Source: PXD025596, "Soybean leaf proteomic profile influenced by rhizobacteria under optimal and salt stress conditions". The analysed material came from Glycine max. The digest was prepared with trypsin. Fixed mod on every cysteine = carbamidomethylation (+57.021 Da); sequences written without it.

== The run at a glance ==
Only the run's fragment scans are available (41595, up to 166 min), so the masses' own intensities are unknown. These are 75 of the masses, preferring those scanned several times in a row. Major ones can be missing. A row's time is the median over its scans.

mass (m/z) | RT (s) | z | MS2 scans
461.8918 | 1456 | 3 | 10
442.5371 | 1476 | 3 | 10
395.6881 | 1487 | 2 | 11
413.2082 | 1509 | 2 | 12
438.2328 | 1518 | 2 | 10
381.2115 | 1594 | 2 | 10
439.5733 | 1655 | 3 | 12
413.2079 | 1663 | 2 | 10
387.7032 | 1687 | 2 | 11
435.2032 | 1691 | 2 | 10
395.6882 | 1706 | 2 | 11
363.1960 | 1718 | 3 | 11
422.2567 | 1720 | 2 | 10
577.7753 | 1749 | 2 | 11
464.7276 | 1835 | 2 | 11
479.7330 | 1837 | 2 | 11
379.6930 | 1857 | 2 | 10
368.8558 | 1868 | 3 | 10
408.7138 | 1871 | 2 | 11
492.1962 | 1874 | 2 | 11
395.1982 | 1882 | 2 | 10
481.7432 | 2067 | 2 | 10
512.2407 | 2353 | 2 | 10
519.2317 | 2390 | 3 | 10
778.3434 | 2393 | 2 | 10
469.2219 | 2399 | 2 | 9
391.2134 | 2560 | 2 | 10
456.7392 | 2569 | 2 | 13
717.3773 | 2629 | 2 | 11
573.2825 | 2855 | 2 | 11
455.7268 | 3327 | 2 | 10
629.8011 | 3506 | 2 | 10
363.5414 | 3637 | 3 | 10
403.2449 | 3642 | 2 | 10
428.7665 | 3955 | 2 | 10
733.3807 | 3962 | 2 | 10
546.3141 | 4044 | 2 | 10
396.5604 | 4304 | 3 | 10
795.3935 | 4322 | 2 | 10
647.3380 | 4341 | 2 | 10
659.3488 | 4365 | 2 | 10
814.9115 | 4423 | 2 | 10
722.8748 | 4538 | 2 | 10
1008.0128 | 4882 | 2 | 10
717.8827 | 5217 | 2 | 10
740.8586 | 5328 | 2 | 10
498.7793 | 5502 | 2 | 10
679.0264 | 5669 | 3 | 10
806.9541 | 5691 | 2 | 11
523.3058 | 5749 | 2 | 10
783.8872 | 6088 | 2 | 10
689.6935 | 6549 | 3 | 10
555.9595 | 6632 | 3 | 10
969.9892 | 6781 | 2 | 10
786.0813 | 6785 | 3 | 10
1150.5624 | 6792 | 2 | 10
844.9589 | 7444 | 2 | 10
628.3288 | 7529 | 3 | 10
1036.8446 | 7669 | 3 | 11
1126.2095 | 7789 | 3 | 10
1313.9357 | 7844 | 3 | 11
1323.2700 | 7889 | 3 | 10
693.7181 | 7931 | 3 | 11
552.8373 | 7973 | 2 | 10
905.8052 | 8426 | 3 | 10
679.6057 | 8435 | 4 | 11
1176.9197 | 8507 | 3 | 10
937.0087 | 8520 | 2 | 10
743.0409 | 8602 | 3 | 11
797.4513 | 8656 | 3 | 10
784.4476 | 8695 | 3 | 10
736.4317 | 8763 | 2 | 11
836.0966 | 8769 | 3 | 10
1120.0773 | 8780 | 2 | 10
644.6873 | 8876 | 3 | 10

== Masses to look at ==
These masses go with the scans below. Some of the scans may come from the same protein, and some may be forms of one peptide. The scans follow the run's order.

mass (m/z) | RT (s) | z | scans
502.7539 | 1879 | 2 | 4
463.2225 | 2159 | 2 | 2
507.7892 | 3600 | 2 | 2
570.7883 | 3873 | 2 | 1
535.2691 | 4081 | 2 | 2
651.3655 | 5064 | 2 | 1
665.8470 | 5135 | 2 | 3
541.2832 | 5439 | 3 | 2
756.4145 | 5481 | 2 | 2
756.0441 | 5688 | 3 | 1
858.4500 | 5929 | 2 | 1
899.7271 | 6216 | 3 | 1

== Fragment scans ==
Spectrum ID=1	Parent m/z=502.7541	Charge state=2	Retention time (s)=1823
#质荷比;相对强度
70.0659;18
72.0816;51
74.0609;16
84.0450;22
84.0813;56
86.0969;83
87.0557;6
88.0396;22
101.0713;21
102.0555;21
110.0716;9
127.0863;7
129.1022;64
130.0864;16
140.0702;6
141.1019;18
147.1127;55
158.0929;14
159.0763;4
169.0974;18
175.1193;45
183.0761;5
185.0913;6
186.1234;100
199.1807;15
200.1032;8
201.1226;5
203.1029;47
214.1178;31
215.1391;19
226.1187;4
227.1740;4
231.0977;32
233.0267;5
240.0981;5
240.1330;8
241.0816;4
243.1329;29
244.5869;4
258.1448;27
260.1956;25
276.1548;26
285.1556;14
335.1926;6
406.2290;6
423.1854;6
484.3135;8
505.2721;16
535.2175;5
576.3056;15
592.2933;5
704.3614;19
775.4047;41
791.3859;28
Interpretation: NVAQADASTK
Est. probability: 99%
Alternative assignments: none found
Protein: D-3-phosphoglycerate dehydrogenase (LOC100817949, I1KVS6)
Explained peaks:
72.0816 → V immonium
74.0609 → T immonium
84.0450 → Q-NH3 immonium
84.0813 → K-NH3 immonium
87.0557 → a1
88.0396 → D immonium
101.0713 → Q immonium
129.1022 → y1-H2O
130.0864 → y1-NH3
147.1127 → y1
186.1234 → a2
214.1178 → b2
285.1556 → b3
335.1926 → y3
406.2290 → y4
592.2933 → y6
791.3859 → y8

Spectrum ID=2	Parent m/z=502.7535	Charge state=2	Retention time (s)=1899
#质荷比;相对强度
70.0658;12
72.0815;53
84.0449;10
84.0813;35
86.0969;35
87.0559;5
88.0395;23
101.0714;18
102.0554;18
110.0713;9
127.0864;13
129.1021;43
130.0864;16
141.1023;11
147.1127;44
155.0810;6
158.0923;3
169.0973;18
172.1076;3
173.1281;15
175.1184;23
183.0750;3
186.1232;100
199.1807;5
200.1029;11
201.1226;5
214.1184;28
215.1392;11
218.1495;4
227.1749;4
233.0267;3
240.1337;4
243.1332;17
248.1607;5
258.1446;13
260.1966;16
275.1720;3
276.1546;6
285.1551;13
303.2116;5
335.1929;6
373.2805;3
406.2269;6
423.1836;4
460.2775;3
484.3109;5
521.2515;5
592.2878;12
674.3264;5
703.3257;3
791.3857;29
The same precursor as scan 1. Recurring here: that scan's b2, b3, y1, y3, y4, y6 and y8.
Interpretation: NVAQADASTK
Est. probability: 99%
Alternative assignments: none found
Protein: D-3-phosphoglycerate dehydrogenase (LOC100817949, I1KVS6)
Explained peaks:
72.0815 → V immonium
84.0449 → Q-NH3 immonium
84.0813 → K-NH3 immonium
87.0559 → a1
88.0395 → D immonium
101.0714 → Q immonium
129.1021 → y1-H2O
130.0864 → y1-NH3
147.1127 → y1
172.1076 → internal AQ-CO
186.1232 → a2
200.1029 → internal AQ
214.1184 → b2
248.1607 → y2
285.1551 → b3
335.1929 → y3
406.2269 → y4
521.2515 → y5
592.2878 → y6
703.3257 → y7-NH3
791.3857 → y8

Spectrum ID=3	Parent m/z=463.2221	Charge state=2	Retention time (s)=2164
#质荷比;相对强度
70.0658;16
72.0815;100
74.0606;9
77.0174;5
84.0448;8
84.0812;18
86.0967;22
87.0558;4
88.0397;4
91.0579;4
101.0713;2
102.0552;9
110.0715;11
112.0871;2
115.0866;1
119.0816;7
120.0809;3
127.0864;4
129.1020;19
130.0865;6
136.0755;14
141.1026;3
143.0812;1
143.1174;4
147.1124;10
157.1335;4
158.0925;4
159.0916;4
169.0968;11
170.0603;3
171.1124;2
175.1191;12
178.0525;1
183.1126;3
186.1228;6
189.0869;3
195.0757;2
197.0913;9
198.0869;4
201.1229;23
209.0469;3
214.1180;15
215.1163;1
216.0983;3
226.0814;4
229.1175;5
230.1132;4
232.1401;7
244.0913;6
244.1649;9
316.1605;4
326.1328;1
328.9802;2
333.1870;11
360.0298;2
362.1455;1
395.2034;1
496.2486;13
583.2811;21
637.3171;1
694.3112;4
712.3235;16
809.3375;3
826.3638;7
Interpretation: VNESYTGR
Est. probability: 99%
Alternative assignments: none found
Protein: carotenoid 9,10-dioxygenase (LOC100789210, I1M0X0)
Explained peaks:
72.0815 → V immonium
74.0606 → T immonium
84.0448 → E-H2O immonium
87.0558 → N immonium
102.0552 → E immonium
112.0871 → R-NH3 immonium
136.0755 → Y immonium
158.0925 → y1-NH3
175.1191 → y1
186.1228 → a2
197.0913 → b2-NH3
214.1180 → b2
215.1163 → y2-NH3
216.0983 → internal NE-CO
226.0814 → internal NE-H2O
232.1401 → y2
244.0913 → internal NE
316.1605 → y3-NH3
326.1328 → b3-NH3
333.1870 → y3
496.2486 → y4
583.2811 → y5
694.3112 → b6
712.3235 → y6
809.3375 → y7-NH3
826.3638 → y7

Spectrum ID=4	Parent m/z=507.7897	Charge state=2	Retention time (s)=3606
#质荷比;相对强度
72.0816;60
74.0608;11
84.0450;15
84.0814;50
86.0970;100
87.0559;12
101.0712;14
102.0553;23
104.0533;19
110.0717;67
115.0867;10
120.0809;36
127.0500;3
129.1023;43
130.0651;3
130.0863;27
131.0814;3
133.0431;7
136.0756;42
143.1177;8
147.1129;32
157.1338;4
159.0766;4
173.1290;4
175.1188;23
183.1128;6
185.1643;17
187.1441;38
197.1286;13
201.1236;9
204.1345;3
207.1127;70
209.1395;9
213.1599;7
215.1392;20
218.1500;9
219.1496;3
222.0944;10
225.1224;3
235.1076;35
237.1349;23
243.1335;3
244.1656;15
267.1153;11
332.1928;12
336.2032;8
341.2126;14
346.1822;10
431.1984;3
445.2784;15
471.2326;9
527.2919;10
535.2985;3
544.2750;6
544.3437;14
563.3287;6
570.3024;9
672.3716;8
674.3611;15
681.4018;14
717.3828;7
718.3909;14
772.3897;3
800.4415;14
Interpretation: SFVHVINAK
Est. probability: 99%
Alternative assignments: none found
Protein: carotenoid 9,10-dioxygenase (LOC100789210, I1M0X0)
Explained peaks:
72.0816 → V immonium
84.0814 → K-NH3 immonium
86.0970 → L/I immonium
87.0559 → N immonium
110.0717 → H immonium
120.0809 → F immonium
129.1023 → y1-H2O
130.0863 → y1-NH3
147.1129 → y1
185.1643 → internal VI-CO
201.1236 → y2-NH3
207.1127 → a2
209.1395 → internal VH-CO
213.1599 → internal VI
218.1500 → y2
235.1076 → b2
237.1349 → internal VH
332.1928 → y3
336.2032 → internal VHV
445.2784 → y4
471.2326 → b4
544.3437 → y5
570.3024 → b5
681.4018 → y6

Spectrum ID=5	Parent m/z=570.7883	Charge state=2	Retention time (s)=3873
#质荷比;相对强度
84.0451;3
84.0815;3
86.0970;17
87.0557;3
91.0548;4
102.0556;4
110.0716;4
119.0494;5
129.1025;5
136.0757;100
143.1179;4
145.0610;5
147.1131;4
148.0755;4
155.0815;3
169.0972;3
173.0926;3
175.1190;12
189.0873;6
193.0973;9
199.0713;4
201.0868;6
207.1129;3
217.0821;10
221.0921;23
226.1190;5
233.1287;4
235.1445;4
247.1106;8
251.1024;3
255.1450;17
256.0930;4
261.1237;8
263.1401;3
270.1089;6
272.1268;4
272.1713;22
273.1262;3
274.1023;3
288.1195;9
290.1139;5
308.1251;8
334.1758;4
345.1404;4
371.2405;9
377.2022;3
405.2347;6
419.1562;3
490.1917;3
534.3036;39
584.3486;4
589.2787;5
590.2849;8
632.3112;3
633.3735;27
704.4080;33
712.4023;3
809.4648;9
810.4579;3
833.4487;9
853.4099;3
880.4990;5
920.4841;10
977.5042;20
Interpretation: YGSEAVYVPR
Est. probability: 99%
Alternative assignments: none found
Protein: carotenoid 9,10-dioxygenase (LOC100789210, I1M0X0)
Explained peaks:
84.0451 → E-H2O immonium
102.0556 → E immonium
136.0757 → Y immonium
145.0610 → internal GS
173.0926 → internal EA-CO
175.1190 → y1
189.0873 → internal SE-CO
193.0973 → a2
199.0713 → internal SE-H2O
201.0868 → internal EA
217.0821 → internal SE
221.0921 → b2
235.1445 → internal VY-CO
255.1450 → y2-NH3
256.0930 → internal GSE-H2O
263.1401 → internal VY
270.1089 → internal SEA-H2O
272.1713 → y2
274.1023 → internal GSE
288.1195 → internal SEA
290.1139 → b3-H2O
308.1251 → b3
334.1758 → internal AVY
345.1404 → internal GSEA
371.2405 → y3
419.1562 → b4-H2O
490.1917 → b5-H2O
534.3036 → y4
633.3735 → y5
704.4080 → y6
833.4487 → y7
920.4841 → y8
977.5042 → y9

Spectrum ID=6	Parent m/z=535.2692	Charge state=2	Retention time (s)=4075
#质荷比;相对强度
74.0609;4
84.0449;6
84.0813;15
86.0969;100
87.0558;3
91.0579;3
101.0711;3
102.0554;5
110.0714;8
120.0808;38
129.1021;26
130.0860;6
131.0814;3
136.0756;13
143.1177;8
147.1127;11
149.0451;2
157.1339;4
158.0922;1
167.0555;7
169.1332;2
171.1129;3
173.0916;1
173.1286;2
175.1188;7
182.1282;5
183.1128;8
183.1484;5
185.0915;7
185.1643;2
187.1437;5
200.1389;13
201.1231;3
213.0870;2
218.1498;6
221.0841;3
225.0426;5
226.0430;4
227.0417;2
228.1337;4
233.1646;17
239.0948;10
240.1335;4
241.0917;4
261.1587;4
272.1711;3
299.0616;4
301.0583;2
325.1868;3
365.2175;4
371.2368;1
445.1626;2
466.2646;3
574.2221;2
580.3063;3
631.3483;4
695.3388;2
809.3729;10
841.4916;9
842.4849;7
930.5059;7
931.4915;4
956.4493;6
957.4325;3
Interpretation: IFNDNTFAK
Est. probability: 99%
Alternative assignments: none found
Protein: D-3-phosphoglycerate dehydrogenase (LOC100817949, I1KVS6)
Explained peaks:
74.0609 → T immonium
84.0813 → K-NH3 immonium
86.0969 → L/I immonium
87.0558 → N immonium
120.0808 → F immonium
129.1021 → y1-H2O
130.0860 → y1-NH3
147.1127 → y1
200.1389 → y2-H2O
201.1231 → y2-NH3
218.1498 → y2
233.1646 → a2
261.1587 → b2
365.2175 → y3
466.2646 → y4
580.3063 → y5
695.3388 → y6
809.3729 → y7
956.4493 → y8

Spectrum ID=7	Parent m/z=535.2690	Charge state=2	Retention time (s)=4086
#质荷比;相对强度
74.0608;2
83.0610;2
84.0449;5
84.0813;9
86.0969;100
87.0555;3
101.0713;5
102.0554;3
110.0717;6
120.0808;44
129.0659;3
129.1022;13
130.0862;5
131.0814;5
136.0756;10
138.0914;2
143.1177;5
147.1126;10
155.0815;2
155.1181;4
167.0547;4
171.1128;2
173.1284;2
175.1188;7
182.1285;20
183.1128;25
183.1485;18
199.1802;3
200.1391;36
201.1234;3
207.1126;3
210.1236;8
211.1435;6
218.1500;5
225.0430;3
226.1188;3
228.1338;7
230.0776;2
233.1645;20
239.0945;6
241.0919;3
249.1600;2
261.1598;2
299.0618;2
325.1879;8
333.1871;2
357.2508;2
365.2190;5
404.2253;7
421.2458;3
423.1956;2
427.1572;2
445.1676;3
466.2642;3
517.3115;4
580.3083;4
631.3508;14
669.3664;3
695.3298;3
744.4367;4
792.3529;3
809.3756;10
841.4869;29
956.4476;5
The same precursor as scan 6 and at about the same time. Shared peaks include that scan's y1, y2, y3, y4, y5, y6, y7 and y8.
Interpretation: IFNDNTFAK
Est. probability: 99%
Alternative assignments: none found
Protein: D-3-phosphoglycerate dehydrogenase (LOC100817949, I1KVS6)
Explained peaks:
74.0608 → T immonium
84.0813 → K-NH3 immonium
86.0969 → L/I immonium
87.0555 → N immonium
120.0808 → F immonium
129.1022 → y1-H2O
130.0862 → y1-NH3
147.1126 → y1
200.1391 → y2-H2O
201.1234 → y2-NH3
218.1500 → y2
230.0776 → internal ND
233.1645 → a2
261.1598 → b2
365.2190 → y3
445.1676 → internal NDNT
466.2642 → y4
580.3083 → y5
695.3298 → y6
792.3529 → y7-NH3
809.3756 → y7
956.4476 → y8
Probable co-eluting peptide: QVPINIAGTR/2 at m/z 534.81, with y1 175.1188, b2 228.1338, b3 325.1879, y3 333.1871, y4 404.2253, y5 517.3115, y6 631.3508, y7 744.4367, y8 841.4869

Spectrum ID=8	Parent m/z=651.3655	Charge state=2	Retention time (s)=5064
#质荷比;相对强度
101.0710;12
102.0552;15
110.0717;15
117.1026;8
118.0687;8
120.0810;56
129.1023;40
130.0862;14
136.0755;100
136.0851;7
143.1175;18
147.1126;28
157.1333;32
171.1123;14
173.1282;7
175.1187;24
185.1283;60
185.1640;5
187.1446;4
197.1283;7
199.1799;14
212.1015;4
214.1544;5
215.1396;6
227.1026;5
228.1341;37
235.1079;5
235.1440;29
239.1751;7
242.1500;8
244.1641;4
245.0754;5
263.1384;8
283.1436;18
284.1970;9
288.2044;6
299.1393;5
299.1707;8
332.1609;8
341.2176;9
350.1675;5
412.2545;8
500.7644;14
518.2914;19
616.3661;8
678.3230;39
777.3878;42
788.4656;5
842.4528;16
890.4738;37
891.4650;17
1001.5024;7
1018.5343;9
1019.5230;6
Interpretation: LAVQLVCGGSGIK
Est. probability: 99%
Alternative assignments: none found
Protein: D-3-phosphoglycerate dehydrogenase (LOC100817949, I1KVS6)
Explained peaks:
101.0710 → Q immonium
129.1023 → y1-H2O
130.0862 → y1-NH3
147.1126 → y1
157.1333 → a2
185.1283 → b2
284.1970 → b3
299.1707 → internal AVQ
341.2176 → internal VQL
412.2545 → b4
500.7644 → y10-H2O++
518.2914 → y6
678.3230 → y7
777.3878 → y8
890.4738 → y9
1001.5024 → y10-NH3
1018.5343 → y10

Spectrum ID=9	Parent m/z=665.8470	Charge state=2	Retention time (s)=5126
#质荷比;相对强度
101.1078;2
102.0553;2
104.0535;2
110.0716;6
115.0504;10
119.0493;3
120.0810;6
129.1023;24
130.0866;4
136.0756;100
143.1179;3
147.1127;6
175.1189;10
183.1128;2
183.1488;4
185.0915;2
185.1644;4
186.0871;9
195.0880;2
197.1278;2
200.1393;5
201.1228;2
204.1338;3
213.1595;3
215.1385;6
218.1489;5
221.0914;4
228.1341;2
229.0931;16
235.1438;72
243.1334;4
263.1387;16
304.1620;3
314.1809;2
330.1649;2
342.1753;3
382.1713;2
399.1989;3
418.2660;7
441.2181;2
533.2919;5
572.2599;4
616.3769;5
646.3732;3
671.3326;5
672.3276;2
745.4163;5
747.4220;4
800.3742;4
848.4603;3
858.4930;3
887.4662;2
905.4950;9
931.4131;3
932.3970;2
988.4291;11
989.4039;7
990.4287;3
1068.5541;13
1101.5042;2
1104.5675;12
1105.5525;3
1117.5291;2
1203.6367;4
Interpretation: YVYGTTLDSIAK
Est. probability: 99%
Alternative assignments: none found
Protein: carotenoid 9,10-dioxygenase (LOC100789210, I1M0X0)
Explained peaks:
101.1078 → K immonium
129.1023 → y1-H2O
130.0866 → y1-NH3
136.0756 → Y immonium
147.1127 → y1
197.1278 → internal TL-H2O
200.1393 → y2-H2O
201.1228 → y2-NH3
215.1385 → internal TL
218.1489 → y2
221.0914 → internal YG
235.1438 → a2
263.1387 → b2
330.1649 → internal TLD
418.2660 → y4
533.2919 → y5
646.3732 → y6
747.4220 → y7
848.4603 → y8
905.4950 → y9
1068.5541 → y10

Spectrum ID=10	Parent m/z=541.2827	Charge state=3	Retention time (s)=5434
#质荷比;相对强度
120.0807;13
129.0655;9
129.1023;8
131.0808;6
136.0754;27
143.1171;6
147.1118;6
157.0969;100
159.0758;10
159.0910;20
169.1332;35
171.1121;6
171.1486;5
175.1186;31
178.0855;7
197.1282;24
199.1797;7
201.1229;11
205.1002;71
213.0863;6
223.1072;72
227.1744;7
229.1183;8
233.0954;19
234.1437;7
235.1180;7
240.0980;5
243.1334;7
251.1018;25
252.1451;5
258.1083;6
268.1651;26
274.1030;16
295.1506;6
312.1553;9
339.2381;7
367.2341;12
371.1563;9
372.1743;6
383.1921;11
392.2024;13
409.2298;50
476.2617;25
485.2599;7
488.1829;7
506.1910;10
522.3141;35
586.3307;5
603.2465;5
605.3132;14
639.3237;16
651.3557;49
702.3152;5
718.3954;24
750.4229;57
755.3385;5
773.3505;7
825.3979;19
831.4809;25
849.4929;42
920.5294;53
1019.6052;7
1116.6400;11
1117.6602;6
Interpretation: TMSADPVAVVELPHR
Est. probability: 99%
Alternative assignments: none found
Protein: carotenoid 9,10-dioxygenase (LOC100789210, I1M0X0)
Explained peaks:
131.0808 → internal SA-CO
143.1171 → internal VA-CO
159.0758 → internal SA
169.1332 → internal PV-CO
171.1121 → internal VA
175.1186 → y1
197.1282 → internal PV
201.1229 → internal VE-CO
205.1002 → a2
213.0863 → internal DP
229.1183 → internal VE
233.0954 → b2
235.1180 → internal PH
243.1334 → internal EL
268.1651 → internal PVA
274.1030 → internal SAD
295.1506 → y2-NH3
312.1553 → internal DPV
367.2341 → internal PVAV
371.1563 → internal SADP
383.1921 → internal ADPV
392.2024 → y3-NH3
409.2298 → y3
488.1829 → b5-H2O
506.1910 → b5
522.3141 → y4
603.2465 → b6
651.3557 → y5
702.3152 → b7
750.4229 → y6
755.3385 → b8-H2O
773.3505 → b8
831.4809 → y7-H2O
849.4929 → y7
920.5294 → y8
1019.6052 → y9

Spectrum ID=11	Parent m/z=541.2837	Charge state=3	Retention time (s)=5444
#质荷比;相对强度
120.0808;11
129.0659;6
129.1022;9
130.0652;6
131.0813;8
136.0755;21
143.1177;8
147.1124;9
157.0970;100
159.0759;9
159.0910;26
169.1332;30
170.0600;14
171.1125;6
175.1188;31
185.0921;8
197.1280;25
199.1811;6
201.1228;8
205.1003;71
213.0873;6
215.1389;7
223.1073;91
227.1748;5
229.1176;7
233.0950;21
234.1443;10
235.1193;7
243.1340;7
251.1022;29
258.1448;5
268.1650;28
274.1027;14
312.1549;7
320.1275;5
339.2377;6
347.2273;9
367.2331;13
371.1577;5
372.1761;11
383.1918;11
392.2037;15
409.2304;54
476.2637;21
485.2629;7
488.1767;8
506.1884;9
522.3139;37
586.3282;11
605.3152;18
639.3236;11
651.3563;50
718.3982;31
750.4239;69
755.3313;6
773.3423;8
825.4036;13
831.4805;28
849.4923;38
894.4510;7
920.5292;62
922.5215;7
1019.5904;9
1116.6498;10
The same precursor as scan 10 and at about the same time. The peaks in common include scan 10's y1, y3, y4, y5, y6, y7, y8 and y9.
Interpretation: TMSADPVAVVELPHR
Est. probability: 99%
Alternative assignments: none found
Protein: carotenoid 9,10-dioxygenase (LOC100789210, I1M0X0)
Explained peaks:
131.0813 → internal SA-CO
143.1177 → internal VA-CO
159.0759 → internal SA
169.1332 → internal PV-CO
171.1125 → internal VA
175.1188 → y1
185.0921 → internal DP-CO
197.1280 → internal PV
201.1228 → internal VE-CO
205.1003 → a2
213.0873 → internal DP
215.1389 → internal EL-CO
229.1176 → internal VE
233.0950 → b2
235.1193 → internal PH
243.1340 → internal EL
268.1650 → internal PVA
274.1027 → internal SAD
312.1549 → internal DPV
320.1275 → b3
367.2331 → internal PVAV
371.1577 → internal SADP
383.1918 → internal ADPV
392.2037 → y3-NH3
409.2304 → y3
488.1767 → b5-H2O
506.1884 → b5
522.3139 → y4
651.3563 → y5
750.4239 → y6
755.3313 → b8-H2O
773.3423 → b8
831.4805 → y7-H2O
849.4923 → y7
920.5292 → y8
1019.5904 → y9
1116.6498 → y10

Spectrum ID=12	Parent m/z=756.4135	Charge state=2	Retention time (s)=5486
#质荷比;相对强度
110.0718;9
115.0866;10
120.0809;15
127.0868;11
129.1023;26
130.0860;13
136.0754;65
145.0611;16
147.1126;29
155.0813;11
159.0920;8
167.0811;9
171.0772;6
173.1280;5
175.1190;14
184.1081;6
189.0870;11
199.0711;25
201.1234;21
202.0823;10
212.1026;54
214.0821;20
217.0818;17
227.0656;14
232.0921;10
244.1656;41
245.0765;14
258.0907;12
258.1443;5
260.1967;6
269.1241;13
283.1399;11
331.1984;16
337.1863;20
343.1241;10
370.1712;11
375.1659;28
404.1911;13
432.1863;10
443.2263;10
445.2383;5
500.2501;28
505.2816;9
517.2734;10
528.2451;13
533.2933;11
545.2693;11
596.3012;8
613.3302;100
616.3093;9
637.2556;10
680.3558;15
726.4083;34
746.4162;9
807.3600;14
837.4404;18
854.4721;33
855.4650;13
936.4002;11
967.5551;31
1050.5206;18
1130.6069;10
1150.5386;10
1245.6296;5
Interpretation: LGPNYLQLPANSPK
Est. probability: 99%
Alternative assignments: none found
Protein: Catalase-3 (CAT3, O48560)
Explained peaks:
129.1023 → y1-H2O
130.0860 → y1-NH3
136.0754 → Y immonium
147.1126 → y1
244.1656 → y2
269.1241 → internal GPN
283.1399 → internal PAN
331.1984 → y3
370.1712 → internal PANS
375.1659 → internal PNY
432.1863 → internal GPNY
445.2383 → y4
517.2734 → a5
528.2451 → b5-NH3
545.2693 → b5
596.3012 → y6-NH3
613.3302 → y6
616.3093 → internal PNYLQ
726.4083 → y7
837.4404 → y8-NH3
854.4721 → y8
967.5551 → y9
1130.6069 → y10

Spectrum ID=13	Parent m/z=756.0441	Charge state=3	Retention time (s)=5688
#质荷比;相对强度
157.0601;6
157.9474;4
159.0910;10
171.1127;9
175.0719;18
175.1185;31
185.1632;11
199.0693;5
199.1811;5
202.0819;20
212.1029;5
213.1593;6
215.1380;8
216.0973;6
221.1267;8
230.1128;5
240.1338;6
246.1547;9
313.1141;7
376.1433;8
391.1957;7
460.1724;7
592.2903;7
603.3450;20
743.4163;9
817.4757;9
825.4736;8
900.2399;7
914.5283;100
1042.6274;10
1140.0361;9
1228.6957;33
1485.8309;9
Interpretation: SSNSEEFGSLGEKPTILVSER
Est. probability: 99%
Alternative assignments: none found
Protein: D-3-phosphoglycerate dehydrogenase (LOC100817949, I1KVS6)
Explained peaks:
157.0601 → b2-H2O
171.1127 → internal LG
175.0719 → b2
175.1185 → y1
185.1632 → internal LV-CO
202.0819 → internal SN
213.1593 → internal LV
215.1380 → internal TI
376.1433 → b4
391.1957 → y3
603.3450 → y5
743.4163 → y14++
817.4757 → y7
914.5283 → y8
1042.6274 → y9
1228.6957 → y11
1485.8309 → y14

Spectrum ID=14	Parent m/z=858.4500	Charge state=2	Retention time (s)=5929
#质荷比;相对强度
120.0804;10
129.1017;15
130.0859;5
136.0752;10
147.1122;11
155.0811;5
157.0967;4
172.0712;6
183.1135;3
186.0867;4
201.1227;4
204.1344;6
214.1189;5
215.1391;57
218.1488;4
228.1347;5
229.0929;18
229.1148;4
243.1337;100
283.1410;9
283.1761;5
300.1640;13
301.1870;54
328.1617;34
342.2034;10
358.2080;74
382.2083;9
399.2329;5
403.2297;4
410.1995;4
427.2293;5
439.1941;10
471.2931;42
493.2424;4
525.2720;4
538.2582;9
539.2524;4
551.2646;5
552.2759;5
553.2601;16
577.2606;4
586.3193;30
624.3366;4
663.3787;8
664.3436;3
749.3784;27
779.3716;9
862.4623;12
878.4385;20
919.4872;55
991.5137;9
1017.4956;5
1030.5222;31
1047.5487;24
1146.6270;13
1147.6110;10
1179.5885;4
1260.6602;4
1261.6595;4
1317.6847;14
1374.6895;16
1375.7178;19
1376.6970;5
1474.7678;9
Interpretation: LEVGGNVQGLYDLGPGK
Est. probability: 99%
Alternative assignments: none found
Protein: carotenoid 9,10-dioxygenase (LOC100789210, I1M0X0)
Explained peaks:
129.1017 → y1-H2O
130.0859 → y1-NH3
136.0752 → Y immonium
147.1122 → y1
155.0811 → internal GP
157.0967 → internal VG
172.0712 → internal GN
186.0867 → internal QG
204.1344 → y2
214.1189 → internal NV
215.1391 → a2
228.1347 → internal VQ
229.0929 → internal GGN
243.1337 → b2
283.1761 → y3-H2O
301.1870 → y3
328.1617 → internal VGGN
342.2034 → b3
358.2080 → y4
471.2931 → y5
552.2759 → b6-H2O
553.2601 → b6-NH3
586.3193 → y6
749.3784 → y7
862.4623 → y8
919.4872 → y9
1030.5222 → y10-NH3
1047.5487 → y10
1146.6270 → y11
1260.6602 → y12
1261.6595 → y12 13C
1317.6847 → y13
1374.6895 → y14

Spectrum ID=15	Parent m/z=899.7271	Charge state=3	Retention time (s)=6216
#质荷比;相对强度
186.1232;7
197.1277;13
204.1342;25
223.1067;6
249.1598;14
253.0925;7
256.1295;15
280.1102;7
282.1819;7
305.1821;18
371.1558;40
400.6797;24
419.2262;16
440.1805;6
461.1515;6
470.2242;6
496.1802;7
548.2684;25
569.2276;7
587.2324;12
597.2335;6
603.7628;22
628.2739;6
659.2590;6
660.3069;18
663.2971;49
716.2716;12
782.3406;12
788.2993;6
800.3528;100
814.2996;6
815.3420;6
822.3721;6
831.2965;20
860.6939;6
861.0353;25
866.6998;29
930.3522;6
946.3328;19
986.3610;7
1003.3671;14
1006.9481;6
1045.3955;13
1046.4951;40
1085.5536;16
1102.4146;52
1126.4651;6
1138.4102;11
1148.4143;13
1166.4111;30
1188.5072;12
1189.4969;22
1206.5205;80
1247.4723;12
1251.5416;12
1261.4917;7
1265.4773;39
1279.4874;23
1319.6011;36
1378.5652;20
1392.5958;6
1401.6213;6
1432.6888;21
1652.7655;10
Interpretation: VPGTDSEEDDGYLICFVHDENTGK
Est. probability: 98%
Alternative assignments: none found
Protein: carotenoid 9,10-dioxygenase (LOC100789210, I1M0X0)
Explained peaks:
186.1232 → y2-H2O
197.1277 → b2
204.1342 → y2
253.0925 → internal HD
256.1295 → internal PGT
305.1821 → y3
371.1558 → internal PGTD
400.6797 → y7++
419.2262 → y4
461.1515 → internal DSEE
470.2242 → b5
496.1802 → internal HDEN
548.2684 → y5
587.2324 → internal PGTDSE
603.7628 → y10++
660.3069 → y11++
663.2971 → y6
782.3406 → y7-H2O
800.3528 → y7
815.3420 → b8
866.6998 → y23+++
1045.3955 → b10
1046.4951 → y9
1102.4146 → b11
1188.5072 → y10-H2O
1189.4969 → y10-NH3
1206.5205 → y10
1247.4723 → b12-H2O
1265.4773 → b12
1319.6011 → y11
1378.5652 → b13
1432.6888 → y12
1652.7655 → y14

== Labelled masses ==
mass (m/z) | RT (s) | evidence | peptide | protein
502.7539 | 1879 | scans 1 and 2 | NVAQADASTK | D-3-phosphoglycerate dehydrogenase (I1KVS6)
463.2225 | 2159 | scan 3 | VNESYTGR | carotenoid 9,10-dioxygenase (I1M0X0)
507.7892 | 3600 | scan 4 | SFVHVINAK | carotenoid 9,10-dioxygenase (I1M0X0)
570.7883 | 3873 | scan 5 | YGSEAVYVPR | carotenoid 9,10-dioxygenase (I1M0X0)
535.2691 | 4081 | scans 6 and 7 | IFNDNTFAK | D-3-phosphoglycerate dehydrogenase (I1KVS6)
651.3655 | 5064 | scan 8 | LAVQLVCGGSGIK | D-3-phosphoglycerate dehydrogenase (I1KVS6)
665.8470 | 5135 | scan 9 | YVYGTTLDSIAK | carotenoid 9,10-dioxygenase (I1M0X0)
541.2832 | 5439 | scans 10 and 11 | TMSADPVAVVELPHR | carotenoid 9,10-dioxygenase (I1M0X0)
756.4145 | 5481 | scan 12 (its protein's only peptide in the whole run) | LGPNYLQLPANSPK | CAT3 (rests on one peptide)
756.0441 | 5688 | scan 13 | SSNSEEFGSLGEKPTILVSER | D-3-phosphoglycerate dehydrogenase (I1KVS6)
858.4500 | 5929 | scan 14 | LEVGGNVQGLYDLGPGK | carotenoid 9,10-dioxygenase (I1M0X0)
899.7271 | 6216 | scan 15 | VPGTDSEEDDGYLICFVHDENTGK | carotenoid 9,10-dioxygenase (I1M0X0)

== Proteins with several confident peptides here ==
- Scans 1, 2, 6, 7, 8 and 13: 4 peptides of D-3-phosphoglycerate dehydrogenase (LOC100817949, I1KVS6). These scans cover residues 67-87, 193-202, 289-297 and 416-428 of its 621 residues.
- Scans 3, 4, 5, 9, 10, 11, 14 and 15: 7 peptides of carotenoid 9,10-dioxygenase (LOC100789210, I1M0X0). These scans cover residues 406-413, 417-428 and 448-522 of its 574 residues.